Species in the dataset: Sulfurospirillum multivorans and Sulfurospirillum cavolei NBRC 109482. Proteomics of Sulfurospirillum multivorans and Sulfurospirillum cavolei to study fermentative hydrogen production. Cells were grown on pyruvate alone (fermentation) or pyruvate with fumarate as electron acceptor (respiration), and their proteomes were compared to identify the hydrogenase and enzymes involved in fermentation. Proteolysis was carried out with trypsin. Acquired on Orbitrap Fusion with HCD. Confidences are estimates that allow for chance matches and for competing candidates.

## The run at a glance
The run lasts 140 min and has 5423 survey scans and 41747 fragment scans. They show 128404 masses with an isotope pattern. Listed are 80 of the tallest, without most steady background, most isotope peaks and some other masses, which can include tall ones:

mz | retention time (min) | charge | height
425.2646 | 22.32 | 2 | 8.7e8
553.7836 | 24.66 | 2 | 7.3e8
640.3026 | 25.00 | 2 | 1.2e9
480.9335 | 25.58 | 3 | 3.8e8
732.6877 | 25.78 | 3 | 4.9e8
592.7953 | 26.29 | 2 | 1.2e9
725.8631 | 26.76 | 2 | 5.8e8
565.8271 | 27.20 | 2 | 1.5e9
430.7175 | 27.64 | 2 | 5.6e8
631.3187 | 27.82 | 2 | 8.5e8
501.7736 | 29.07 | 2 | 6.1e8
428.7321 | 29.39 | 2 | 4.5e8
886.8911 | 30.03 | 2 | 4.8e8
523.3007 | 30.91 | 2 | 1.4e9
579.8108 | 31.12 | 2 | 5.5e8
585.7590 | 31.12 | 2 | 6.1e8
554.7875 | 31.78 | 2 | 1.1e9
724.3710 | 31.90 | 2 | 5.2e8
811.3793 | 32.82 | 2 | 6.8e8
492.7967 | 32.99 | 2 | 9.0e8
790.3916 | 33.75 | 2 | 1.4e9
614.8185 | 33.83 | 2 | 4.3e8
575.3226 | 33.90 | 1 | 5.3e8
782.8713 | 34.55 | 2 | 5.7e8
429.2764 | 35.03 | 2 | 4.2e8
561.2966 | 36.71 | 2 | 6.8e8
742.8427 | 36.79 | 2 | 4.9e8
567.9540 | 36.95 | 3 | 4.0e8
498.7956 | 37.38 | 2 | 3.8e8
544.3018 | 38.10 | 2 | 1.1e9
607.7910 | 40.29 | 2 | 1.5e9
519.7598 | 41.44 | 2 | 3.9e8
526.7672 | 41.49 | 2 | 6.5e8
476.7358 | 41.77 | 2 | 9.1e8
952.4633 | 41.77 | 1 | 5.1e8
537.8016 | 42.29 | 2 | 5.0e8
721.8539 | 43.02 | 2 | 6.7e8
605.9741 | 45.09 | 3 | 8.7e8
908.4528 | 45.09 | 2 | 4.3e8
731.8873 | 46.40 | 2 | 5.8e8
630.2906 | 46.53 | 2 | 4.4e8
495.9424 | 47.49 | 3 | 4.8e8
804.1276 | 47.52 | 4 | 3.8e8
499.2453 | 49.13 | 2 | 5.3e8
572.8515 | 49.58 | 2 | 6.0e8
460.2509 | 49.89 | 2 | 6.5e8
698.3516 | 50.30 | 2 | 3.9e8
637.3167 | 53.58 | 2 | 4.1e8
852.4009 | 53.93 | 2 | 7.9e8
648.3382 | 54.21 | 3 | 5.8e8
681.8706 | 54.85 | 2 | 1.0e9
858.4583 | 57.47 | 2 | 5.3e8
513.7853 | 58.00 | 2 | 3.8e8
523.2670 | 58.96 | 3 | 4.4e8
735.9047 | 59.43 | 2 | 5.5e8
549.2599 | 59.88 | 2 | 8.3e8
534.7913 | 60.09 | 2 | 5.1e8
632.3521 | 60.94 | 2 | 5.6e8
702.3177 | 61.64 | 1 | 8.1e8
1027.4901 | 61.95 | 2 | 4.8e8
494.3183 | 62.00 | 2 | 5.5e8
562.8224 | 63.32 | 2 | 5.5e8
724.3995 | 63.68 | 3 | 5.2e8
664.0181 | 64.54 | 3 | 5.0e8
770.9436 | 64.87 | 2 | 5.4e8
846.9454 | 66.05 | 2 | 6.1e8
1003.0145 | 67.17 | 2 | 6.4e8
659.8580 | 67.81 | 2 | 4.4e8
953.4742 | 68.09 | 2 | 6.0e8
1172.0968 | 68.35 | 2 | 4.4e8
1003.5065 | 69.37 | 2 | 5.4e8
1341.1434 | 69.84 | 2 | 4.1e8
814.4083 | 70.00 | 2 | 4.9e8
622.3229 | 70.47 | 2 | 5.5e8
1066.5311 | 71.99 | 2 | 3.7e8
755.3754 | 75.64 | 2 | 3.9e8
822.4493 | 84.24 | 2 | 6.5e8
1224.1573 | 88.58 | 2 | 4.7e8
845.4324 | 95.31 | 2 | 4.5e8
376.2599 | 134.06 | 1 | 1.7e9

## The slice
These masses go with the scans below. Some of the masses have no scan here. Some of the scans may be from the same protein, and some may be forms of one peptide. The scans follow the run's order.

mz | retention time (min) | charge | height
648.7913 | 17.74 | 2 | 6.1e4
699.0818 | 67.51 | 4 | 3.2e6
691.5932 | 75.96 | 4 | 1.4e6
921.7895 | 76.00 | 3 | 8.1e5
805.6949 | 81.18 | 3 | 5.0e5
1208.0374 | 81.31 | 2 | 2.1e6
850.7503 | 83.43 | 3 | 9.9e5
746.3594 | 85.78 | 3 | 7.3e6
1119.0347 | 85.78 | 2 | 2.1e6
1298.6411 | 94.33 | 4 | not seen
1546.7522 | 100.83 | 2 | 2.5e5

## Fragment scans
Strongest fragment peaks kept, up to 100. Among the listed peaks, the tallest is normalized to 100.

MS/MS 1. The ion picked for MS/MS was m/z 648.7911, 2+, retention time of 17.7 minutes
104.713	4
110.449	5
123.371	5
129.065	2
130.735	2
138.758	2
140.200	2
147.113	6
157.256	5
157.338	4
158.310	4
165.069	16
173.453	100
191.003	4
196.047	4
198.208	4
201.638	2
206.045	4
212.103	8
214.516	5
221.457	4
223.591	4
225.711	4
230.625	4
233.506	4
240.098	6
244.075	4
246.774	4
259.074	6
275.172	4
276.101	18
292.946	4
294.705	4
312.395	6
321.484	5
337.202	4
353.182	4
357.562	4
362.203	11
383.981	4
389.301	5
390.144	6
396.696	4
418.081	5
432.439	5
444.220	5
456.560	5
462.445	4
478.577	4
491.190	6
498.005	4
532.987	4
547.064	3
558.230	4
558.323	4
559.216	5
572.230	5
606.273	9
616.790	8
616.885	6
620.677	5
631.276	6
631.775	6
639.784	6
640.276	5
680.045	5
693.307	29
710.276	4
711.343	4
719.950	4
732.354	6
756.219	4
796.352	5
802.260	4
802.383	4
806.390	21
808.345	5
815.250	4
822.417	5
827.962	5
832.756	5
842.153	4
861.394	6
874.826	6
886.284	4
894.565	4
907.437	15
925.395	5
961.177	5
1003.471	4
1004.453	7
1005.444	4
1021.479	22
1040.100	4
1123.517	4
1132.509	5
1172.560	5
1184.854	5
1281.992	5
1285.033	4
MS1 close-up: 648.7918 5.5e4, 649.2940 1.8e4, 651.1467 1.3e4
Peak assignments: y(1) (147.11); b(2)-CH4SO (212.10); b(2)-NH3 (259.07); y(2) (275.17); b(2) (276.10); y(3) (362.20); b(3) (390.14); b(4) (491.19); y(5) (606.27); prec-CH4SO++ (616.79); prec-H2O++ (639.78); prec-NH3++ (640.28); y(6) (693.31); y(7) (806.39); y(8) (907.44); y(9)-H2O (1003.47); y(9)-NH3 (1004.45); y(9) (1021.48); y(10)-NH3 (1132.51)
Putative IDs:
1. M(ox)QNTLSDESQK | 99%

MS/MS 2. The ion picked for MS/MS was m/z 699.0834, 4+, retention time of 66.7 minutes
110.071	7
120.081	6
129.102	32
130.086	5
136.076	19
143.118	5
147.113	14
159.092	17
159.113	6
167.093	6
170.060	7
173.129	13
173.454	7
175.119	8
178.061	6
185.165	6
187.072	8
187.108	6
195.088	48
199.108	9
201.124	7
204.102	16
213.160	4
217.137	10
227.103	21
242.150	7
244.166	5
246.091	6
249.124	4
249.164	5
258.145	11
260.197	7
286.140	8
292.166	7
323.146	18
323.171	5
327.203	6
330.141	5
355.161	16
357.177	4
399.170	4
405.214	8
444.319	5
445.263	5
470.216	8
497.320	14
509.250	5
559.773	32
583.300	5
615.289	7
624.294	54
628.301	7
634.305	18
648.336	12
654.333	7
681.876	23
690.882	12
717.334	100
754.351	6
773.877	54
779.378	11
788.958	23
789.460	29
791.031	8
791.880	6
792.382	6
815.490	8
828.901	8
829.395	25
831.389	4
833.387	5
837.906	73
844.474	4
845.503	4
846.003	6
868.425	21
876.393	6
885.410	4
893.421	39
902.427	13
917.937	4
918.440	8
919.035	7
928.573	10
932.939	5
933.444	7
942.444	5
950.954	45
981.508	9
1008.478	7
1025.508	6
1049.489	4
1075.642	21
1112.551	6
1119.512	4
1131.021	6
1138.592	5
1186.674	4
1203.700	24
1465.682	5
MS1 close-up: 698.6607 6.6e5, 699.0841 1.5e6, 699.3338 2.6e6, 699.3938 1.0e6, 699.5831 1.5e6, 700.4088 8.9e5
Peak assignments: imm Y (136.08); imm W (159.09); y(1) (175.12); int. GE (187.07); int. PE-CO (199.11); int. PE (227.10); int. QL (242.15); int. MN (246.09); b(2) (292.17); int. PEQ (355.16); int. GLGE (357.18); y(3) (445.26); y(8)++ (509.25); y(9)++ (559.77); b(11)-H2O++ (615.29); b(11)++ (624.29); y(15)+++ (634.31); b(6) (648.34); y(5)-NH3 (654.33); y(11)++ (717.33); b(13)++ (773.88); b(7) (779.38); y(13)-H2O++ (828.90); b(14)-H2O++ (829.40); y(13)++ (837.91); b(8)-NH3 (876.39); b(8) (893.42); y(14)++ (902.43); y(15)-NH3++ (942.44); y(15)++ (950.95); b(10) (1119.51)
Putative IDs:
1. YKGLGEMNPEQLWETTMNPENRR | 98%

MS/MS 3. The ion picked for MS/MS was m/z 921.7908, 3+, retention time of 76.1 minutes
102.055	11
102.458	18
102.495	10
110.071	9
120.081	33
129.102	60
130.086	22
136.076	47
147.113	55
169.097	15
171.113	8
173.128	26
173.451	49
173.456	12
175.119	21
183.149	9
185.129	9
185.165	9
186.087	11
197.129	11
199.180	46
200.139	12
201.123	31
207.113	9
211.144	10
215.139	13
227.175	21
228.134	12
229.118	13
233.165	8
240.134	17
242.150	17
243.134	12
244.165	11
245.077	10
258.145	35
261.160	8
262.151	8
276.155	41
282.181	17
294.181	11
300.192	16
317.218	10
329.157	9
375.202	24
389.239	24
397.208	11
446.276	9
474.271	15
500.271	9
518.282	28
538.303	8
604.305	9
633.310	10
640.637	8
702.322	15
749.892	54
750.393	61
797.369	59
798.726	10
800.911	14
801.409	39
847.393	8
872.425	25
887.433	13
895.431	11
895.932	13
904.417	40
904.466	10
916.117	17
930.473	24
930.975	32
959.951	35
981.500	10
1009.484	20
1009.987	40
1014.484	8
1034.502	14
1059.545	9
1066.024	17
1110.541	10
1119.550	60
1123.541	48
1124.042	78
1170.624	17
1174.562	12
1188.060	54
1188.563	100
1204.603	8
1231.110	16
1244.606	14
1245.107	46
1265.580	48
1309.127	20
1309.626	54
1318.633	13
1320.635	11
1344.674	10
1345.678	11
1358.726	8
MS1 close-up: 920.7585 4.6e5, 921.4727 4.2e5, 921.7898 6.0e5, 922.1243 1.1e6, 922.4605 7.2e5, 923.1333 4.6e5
Peak assignments: imm E (102.06); imm F (120.08); y(1)-H2O (129.10); y(1)-NH3 (130.09); y(1) (147.11); b(2) (242.15); y(2)-H2O (258.15); y(2) (276.16); int. DGR (329.16); y(3) (389.24); y(4)-H2O (500.27); y(4) (518.28); y(5) (633.31); y(13)++ (749.89); y(13)++ isotope (750.39); b(13)++ (797.37); y(15)-NH3++ (872.43); b(15)++ (895.43); b(15)++ isotope (895.93); b(7) (904.42); prec-NH3+++ (916.12); y(16)++ (930.47); y(16)++ isotope (930.98); b(16)++ (959.95); b(17)++ (1009.48); b(17)++ isotope (1009.99); b(18)++ (1066.02); b(19)++ (1123.54); b(19)++ isotope (1124.04); y(10) (1170.62); b(20)++ (1188.06); y(20)-NH3++ (1188.56); b(21)++ (1244.61); b(10) (1265.58); b(22)++ (1309.13); b(22)++ isotope (1309.63)
Putative IDs:
1. IQERDFDVFDGRDPVEVLDEIEK | 99%

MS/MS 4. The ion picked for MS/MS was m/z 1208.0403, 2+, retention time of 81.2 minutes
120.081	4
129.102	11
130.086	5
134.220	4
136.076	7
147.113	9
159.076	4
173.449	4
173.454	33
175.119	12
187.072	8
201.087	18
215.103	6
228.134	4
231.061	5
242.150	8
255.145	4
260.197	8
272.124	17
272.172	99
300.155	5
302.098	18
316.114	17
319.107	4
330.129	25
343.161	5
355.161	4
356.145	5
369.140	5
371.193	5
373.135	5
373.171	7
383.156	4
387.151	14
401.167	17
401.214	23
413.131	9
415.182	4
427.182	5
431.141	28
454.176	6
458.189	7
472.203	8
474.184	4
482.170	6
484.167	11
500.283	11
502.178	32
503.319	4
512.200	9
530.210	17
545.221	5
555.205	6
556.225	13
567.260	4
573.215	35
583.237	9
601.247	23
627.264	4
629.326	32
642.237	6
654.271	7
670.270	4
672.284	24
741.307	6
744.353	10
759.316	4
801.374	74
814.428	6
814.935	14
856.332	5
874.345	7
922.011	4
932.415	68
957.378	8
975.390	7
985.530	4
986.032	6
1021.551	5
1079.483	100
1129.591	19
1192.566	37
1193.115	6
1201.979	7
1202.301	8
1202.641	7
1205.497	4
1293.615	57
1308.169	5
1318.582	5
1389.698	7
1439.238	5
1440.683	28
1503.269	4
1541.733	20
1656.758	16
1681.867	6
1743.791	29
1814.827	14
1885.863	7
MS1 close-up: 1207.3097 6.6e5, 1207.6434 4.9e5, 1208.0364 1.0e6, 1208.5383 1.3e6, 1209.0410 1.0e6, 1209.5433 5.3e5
Peak assignments: imm F (120.08); int. AS (159.08); y(1) (175.12); int. DA (187.07); int. AE (201.09); b(2) (215.10); int. DD (231.06); y(2)-NH3 (255.15); int. AEA (272.12); y(2) (272.17); int. DDA (302.10); int. DAE (316.11); b(3) (330.13); int. AEAA (343.16); a(4) (373.17); b(4)-H2O (383.16); int. DAEA (387.15); b(4) (401.17); y(3) (401.21); int. DDAE (431.14); y(4) (500.28); b(5)-H2O (512.20); b(5) (530.21); b(6)-H2O (583.24); b(6) (601.25); y(5) (629.33); b(7)-H2O (654.27); b(7) (672.28); b(8)-H2O (741.31); y(6) (744.35); b(8) (759.32); y(7) (801.37); b(9)-H2O (856.33); b(9) (874.35); y(8) (932.42); b(10)-H2O (957.38); b(10) (975.39); y(9) (1079.48); y(10) (1192.57); b(12)-H2O (1205.50); y(11) (1293.62); b(13)-H2O (1318.58); y(12) (1440.68); y(13) (1541.73); y(14) (1656.76); y(15) (1743.79); y(16) (1814.83); y(17) (1885.86)
Putative IDs:
1. VDDAEAASDTFTLFMGDEVEPR | 99%

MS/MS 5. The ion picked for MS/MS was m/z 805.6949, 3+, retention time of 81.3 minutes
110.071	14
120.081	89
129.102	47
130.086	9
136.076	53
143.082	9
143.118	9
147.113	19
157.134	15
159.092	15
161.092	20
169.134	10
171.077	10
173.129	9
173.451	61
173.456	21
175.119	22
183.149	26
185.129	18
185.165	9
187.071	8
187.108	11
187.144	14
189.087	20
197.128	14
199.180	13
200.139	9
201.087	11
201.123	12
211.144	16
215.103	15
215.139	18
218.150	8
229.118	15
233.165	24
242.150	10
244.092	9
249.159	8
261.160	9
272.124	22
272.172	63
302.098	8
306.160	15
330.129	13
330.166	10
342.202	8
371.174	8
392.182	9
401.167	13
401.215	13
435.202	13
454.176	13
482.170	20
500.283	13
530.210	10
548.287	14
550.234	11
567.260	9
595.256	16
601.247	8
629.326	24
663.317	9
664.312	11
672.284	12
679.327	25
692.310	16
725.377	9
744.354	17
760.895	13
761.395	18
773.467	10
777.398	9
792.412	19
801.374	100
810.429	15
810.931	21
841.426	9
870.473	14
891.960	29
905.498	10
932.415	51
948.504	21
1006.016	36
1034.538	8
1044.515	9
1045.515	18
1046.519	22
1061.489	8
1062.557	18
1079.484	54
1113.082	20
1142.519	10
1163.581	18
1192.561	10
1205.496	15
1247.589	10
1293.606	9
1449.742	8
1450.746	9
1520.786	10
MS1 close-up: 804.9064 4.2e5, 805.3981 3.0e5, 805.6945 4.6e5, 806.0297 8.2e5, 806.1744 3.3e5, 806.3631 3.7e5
Same neutral mass as scan 4, in a different charge state and at about the same time. Recurring here: scan 4's y(4), y(5), y(6), y(7), y(8), y(9), y(10) and y(11).
Peak assignments: imm F (120.08); y(1) (175.12); a(2) (187.11); b(2) (215.10); int. AEA (272.12); y(2) (272.17); int. DDA (302.10); y(5)-H2O++ (306.16); b(3) (330.13); y(7)-H2O++ (392.18); b(4) (401.17); y(3) (401.22); y(4) (500.28); b(5) (530.21); b(6) (601.25); y(5) (629.33); b(7) (672.28); y(6) (744.35); y(7) (801.37); y(8) (932.42); y(9) (1079.48); y(10) (1192.56); b(12)-H2O (1205.50); y(11) (1293.61)
Putative IDs:
1. VDDAEAASDTFTLFMGDEVEPR | 99%
Further peaks fit a co-eluting peptide: TSTLDLYVAGTKEELLMIEMR, 3+, precursor 805.09. Ions: b(2) (189.09); y(3) (435.20); y(4) (548.29); y(5) (679.33); y(6) (792.41); y(7) (905.50); y(8) (1034.54); y(9) (1163.58); y(12) (1449.74); y(13) (1520.79)

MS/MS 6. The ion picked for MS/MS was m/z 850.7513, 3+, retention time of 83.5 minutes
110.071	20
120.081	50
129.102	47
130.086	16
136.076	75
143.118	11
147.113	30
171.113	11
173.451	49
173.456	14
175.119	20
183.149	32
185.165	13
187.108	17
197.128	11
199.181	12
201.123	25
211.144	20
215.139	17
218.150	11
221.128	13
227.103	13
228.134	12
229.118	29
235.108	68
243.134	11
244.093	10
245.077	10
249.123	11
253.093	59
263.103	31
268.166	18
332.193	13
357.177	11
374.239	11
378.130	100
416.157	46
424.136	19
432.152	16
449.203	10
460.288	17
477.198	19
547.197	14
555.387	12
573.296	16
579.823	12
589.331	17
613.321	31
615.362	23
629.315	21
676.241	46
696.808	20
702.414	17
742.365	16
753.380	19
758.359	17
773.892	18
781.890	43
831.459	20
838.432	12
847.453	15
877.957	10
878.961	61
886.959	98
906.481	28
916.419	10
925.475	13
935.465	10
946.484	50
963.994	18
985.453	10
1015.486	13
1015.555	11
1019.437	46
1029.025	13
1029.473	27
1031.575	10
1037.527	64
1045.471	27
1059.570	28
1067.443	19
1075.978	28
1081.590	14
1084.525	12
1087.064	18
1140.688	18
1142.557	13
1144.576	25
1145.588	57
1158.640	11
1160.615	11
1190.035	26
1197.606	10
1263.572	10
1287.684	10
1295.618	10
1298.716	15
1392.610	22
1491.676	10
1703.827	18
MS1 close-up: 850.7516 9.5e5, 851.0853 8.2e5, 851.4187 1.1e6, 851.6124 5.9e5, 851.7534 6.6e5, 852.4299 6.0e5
Peak assignments: imm F (120.08); y(1)-H2O (129.10); y(1)-NH3 (130.09); y(1) (147.11); y(2)-NH3 (201.12); y(2) (218.15); a(2) (235.11); b(2) (263.10); y(3) (332.19); b(3) (378.13); a(4) (449.20); y(4) (460.29); b(4) (477.20); y(10)++ (579.82); y(5) (589.33); b(12)++ (696.81); y(6) (702.41); y(7) (831.46); y(16)++ (906.48); y(8) (946.48); y(17)++ (963.99); y(18)++ (1037.53); y(9) (1059.57); b(9) (1067.44); y(19)++ (1087.06); y(20)++ (1144.58); y(10) (1158.64); b(11) (1263.57); y(11) (1287.68); b(12) (1392.61); b(13) (1491.68)
Putative IDs:
1. DFDVFDGRDPVEVLDEIEKNAK | 99%

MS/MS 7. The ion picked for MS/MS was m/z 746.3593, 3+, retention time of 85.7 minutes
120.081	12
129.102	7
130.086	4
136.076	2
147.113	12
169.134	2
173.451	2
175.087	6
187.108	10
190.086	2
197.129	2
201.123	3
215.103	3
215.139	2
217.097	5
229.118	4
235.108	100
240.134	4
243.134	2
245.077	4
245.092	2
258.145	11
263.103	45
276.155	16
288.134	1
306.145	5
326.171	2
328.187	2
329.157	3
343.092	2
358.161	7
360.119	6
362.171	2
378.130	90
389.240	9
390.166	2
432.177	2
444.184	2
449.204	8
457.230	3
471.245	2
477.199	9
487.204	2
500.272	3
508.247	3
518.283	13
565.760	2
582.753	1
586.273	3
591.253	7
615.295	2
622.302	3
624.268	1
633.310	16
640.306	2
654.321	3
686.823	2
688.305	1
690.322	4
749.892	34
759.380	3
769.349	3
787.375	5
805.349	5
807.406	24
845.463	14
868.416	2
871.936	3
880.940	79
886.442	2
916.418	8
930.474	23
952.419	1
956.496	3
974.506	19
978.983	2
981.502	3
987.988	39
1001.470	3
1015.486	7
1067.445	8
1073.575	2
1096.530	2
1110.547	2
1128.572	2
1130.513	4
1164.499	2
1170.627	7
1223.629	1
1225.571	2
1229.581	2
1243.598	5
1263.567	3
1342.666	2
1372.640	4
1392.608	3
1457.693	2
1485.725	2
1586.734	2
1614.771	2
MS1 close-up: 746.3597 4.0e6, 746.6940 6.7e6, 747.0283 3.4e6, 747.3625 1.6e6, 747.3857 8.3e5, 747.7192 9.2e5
Compared with scan 6, the neutral mass is about 313.18 Da lighter. Shared peaks include that scan's b(2), b(3), b(4), b(9), b(11), b(12) and y(1). Shifted by that mass: that scan's y(5) to 276.16 (y(2) here), y(6) to 389.24 (y(3) here), y(7) to 518.28 (y(4) here), y(8) to 633.31 (y(5) here), y(10) to 845.46 (y(7) here).
Peak assignments: imm F (120.08); y(1)-H2O (129.10); y(1)-NH3 (130.09); y(1) (147.11); int. PV-CO (169.13); int. DV-CO (187.11); int. PV (197.13); int. VE-CO (201.12); int. DV (215.10); int. EI-CO (215.14); int. VE (229.12); a(2) (235.11); int. EI (243.13); int. DE (245.08); b(2)-H2O (245.09); y(2)-H2O (258.15); b(2) (263.10); y(2) (276.16); int. PVE (326.17); int. VEV (328.19); int. DGR (329.16); int. LDE (358.16); b(3)-H2O (360.12); int. FDV (362.17); b(3) (378.13); y(3) (389.24); int. DGRD (444.18); a(4) (449.20); int. EVLD (457.23); int. LDEI (471.25); b(4) (477.20); int. DEIE (487.20); y(4)-H2O (500.27); y(4) (518.28); b(10)++ (582.75); y(5)-H2O (615.30); b(5) (624.27); y(5) (633.31); y(13)++ (749.89); y(14)++ (807.41); y(7) (845.46); y(15)-H2O++ (871.94); y(15)++ (880.94); y(16)++ (930.47); b(8) (952.42); y(8)-H2O (956.50); y(8) (974.51); y(17)-H2O++ (978.98); y(17)++ (987.99); b(9) (1067.45); y(9) (1073.58); b(10) (1164.50); y(10) (1170.63); b(11) (1263.57); b(12) (1392.61)
Putative IDs:
1. DFDVFDGRDPVEVLDEIEK | 99%

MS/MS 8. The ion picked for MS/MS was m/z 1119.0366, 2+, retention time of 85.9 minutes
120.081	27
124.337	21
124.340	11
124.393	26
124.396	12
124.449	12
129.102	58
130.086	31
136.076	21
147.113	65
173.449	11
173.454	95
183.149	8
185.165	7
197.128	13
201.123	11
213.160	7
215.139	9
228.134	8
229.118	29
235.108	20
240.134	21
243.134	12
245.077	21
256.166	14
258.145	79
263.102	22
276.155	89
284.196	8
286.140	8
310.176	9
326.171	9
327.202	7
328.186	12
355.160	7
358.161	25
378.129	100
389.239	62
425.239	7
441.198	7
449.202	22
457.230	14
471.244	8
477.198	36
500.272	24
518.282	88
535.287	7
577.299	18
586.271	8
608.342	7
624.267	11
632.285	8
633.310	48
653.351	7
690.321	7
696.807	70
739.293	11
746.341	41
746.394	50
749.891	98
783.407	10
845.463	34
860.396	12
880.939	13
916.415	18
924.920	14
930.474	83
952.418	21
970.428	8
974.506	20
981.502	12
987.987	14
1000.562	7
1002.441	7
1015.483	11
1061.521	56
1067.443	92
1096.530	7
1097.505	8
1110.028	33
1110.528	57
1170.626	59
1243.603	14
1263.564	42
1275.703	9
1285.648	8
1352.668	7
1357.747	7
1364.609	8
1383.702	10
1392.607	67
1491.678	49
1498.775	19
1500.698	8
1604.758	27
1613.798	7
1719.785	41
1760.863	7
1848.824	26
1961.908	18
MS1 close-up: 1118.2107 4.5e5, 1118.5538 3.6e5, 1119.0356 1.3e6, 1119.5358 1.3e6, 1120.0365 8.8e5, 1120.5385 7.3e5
Same neutral mass as scan 7, in a different charge state and at about the same time. Recurring here: that scan's y(5), y(7), y(8), y(10), y(13)++, y(15)++, y(16)++ and y(17)++.
Peak assignments: imm F (120.08); y(1)-H2O (129.10); y(1)-NH3 (130.09); y(1) (147.11); int. VL-CO (185.17); int. PV (197.13); int. VE-CO (201.12); int. VL (213.16); int. EI-CO (215.14); int. VE (229.12); a(2) (235.11); int. EI (243.13); int. DE (245.08); y(2)-H2O (258.15); b(2) (263.10); y(2) (276.16); int. VEV-H2O (310.18); int. PVE (326.17); int. VEV (328.19); int. LDE (358.16); b(3) (378.13); y(3) (389.24); int. PVEV (425.24); int. DPVE (441.20); a(4) (449.20); int. EVLD (457.23); int. LDEI (471.24); b(4) (477.20); y(4)-H2O (500.27); y(4) (518.28); y(10)-NH3++ (577.30); b(5) (624.27); b(11)++ (632.29); y(5) (633.31); int. PVEVLD (653.35); b(12)++ (696.81); b(6) (739.29); b(13)++ (746.34); y(6) (746.39); y(13)++ (749.89); y(7) (845.46); b(15)++ (860.40); y(15)++ (880.94); b(16)++ (924.92); y(16)++ (930.47); b(8) (952.42); y(8) (974.51); y(17)++ (987.99); y(18)++ (1061.52); b(9) (1067.44); prec-H2O++ (1110.03); prec-NH3++ (1110.53); y(10) (1170.63); b(11) (1263.56); y(11) (1285.65); a(12) (1364.61); b(12) (1392.61); b(13) (1491.68); y(13) (1498.78); b(14) (1604.76); y(14) (1613.80); b(15) (1719.79); y(15) (1760.86); b(16) (1848.82); b(17) (1961.91)
Putative IDs:
1. DFDVFDGRDPVEVLDEIEK | 99%

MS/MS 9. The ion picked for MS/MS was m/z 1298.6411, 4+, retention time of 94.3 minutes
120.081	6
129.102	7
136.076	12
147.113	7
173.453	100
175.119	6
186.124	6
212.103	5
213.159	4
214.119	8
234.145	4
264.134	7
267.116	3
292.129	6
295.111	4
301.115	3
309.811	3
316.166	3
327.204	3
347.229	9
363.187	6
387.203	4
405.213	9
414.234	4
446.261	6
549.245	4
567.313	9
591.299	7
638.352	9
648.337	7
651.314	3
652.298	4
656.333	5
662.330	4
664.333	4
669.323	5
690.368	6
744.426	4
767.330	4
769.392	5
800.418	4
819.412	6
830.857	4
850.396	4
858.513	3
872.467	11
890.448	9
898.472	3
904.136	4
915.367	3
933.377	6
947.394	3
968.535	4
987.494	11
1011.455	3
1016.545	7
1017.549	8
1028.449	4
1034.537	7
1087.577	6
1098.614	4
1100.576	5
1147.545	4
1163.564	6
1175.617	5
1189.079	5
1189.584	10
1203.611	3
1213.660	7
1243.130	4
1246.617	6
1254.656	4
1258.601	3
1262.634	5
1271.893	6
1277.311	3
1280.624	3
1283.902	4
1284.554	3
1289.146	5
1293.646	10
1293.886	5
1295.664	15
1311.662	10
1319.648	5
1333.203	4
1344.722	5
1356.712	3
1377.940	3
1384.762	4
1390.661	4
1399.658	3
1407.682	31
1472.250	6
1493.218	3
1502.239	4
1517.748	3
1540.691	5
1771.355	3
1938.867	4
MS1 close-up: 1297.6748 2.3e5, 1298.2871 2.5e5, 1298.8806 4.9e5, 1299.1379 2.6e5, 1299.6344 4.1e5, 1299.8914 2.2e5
Peak assignments: none made
Putative IDs: no confident match

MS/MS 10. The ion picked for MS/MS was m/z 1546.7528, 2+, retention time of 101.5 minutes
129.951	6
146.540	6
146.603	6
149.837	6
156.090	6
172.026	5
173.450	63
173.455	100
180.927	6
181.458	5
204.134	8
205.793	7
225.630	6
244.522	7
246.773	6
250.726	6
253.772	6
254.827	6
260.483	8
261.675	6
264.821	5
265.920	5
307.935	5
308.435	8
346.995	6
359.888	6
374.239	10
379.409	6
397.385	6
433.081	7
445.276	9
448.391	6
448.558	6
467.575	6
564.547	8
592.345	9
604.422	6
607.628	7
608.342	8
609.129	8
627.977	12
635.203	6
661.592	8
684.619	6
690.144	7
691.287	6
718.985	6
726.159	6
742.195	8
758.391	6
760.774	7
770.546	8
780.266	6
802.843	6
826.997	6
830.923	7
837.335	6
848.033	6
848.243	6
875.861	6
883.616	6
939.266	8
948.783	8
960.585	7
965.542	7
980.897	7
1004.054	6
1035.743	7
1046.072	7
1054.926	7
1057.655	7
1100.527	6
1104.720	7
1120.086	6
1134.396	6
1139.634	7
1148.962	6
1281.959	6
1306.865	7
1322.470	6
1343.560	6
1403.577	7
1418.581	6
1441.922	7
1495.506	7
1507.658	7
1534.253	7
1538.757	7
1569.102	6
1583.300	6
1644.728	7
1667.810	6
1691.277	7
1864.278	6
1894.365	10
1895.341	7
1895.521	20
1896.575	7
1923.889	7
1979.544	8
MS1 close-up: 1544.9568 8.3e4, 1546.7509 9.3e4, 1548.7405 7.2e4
Peak assignments: none made
Putative IDs: no confident match

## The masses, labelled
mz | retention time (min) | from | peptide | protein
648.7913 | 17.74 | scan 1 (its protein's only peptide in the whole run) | M(ox)QNTLSDESQK | Uncharacterized protein (A0AA86ALT5) (rests on one peptide)
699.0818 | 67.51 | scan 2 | YKGLGEMNPEQLWETTMNPENRR | gyrB
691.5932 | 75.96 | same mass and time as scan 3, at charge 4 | IQERDFDVFDGRDPVEVLDEIEK | gyrB
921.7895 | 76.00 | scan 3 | IQERDFDVFDGRDPVEVLDEIEK | gyrB
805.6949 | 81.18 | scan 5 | VDDAEAASDTFTLFMGDEVEPR | gyrB
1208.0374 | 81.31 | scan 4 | VDDAEAASDTFTLFMGDEVEPR | gyrB
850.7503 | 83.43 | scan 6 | DFDVFDGRDPVEVLDEIEKNAK | gyrB
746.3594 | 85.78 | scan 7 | DFDVFDGRDPVEVLDEIEK | gyrB
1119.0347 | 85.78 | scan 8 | DFDVFDGRDPVEVLDEIEK | gyrB
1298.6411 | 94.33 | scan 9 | no label | -
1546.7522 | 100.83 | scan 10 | no label | -

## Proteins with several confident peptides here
- Scans 2, 3, 4, 5, 6, 7 and 8: 5 peptides of DNA gyrase subunit B (gyrB, A0AA86E118). These scans cover residues 672-697, 705-727 and 733-754 of its 770 residues.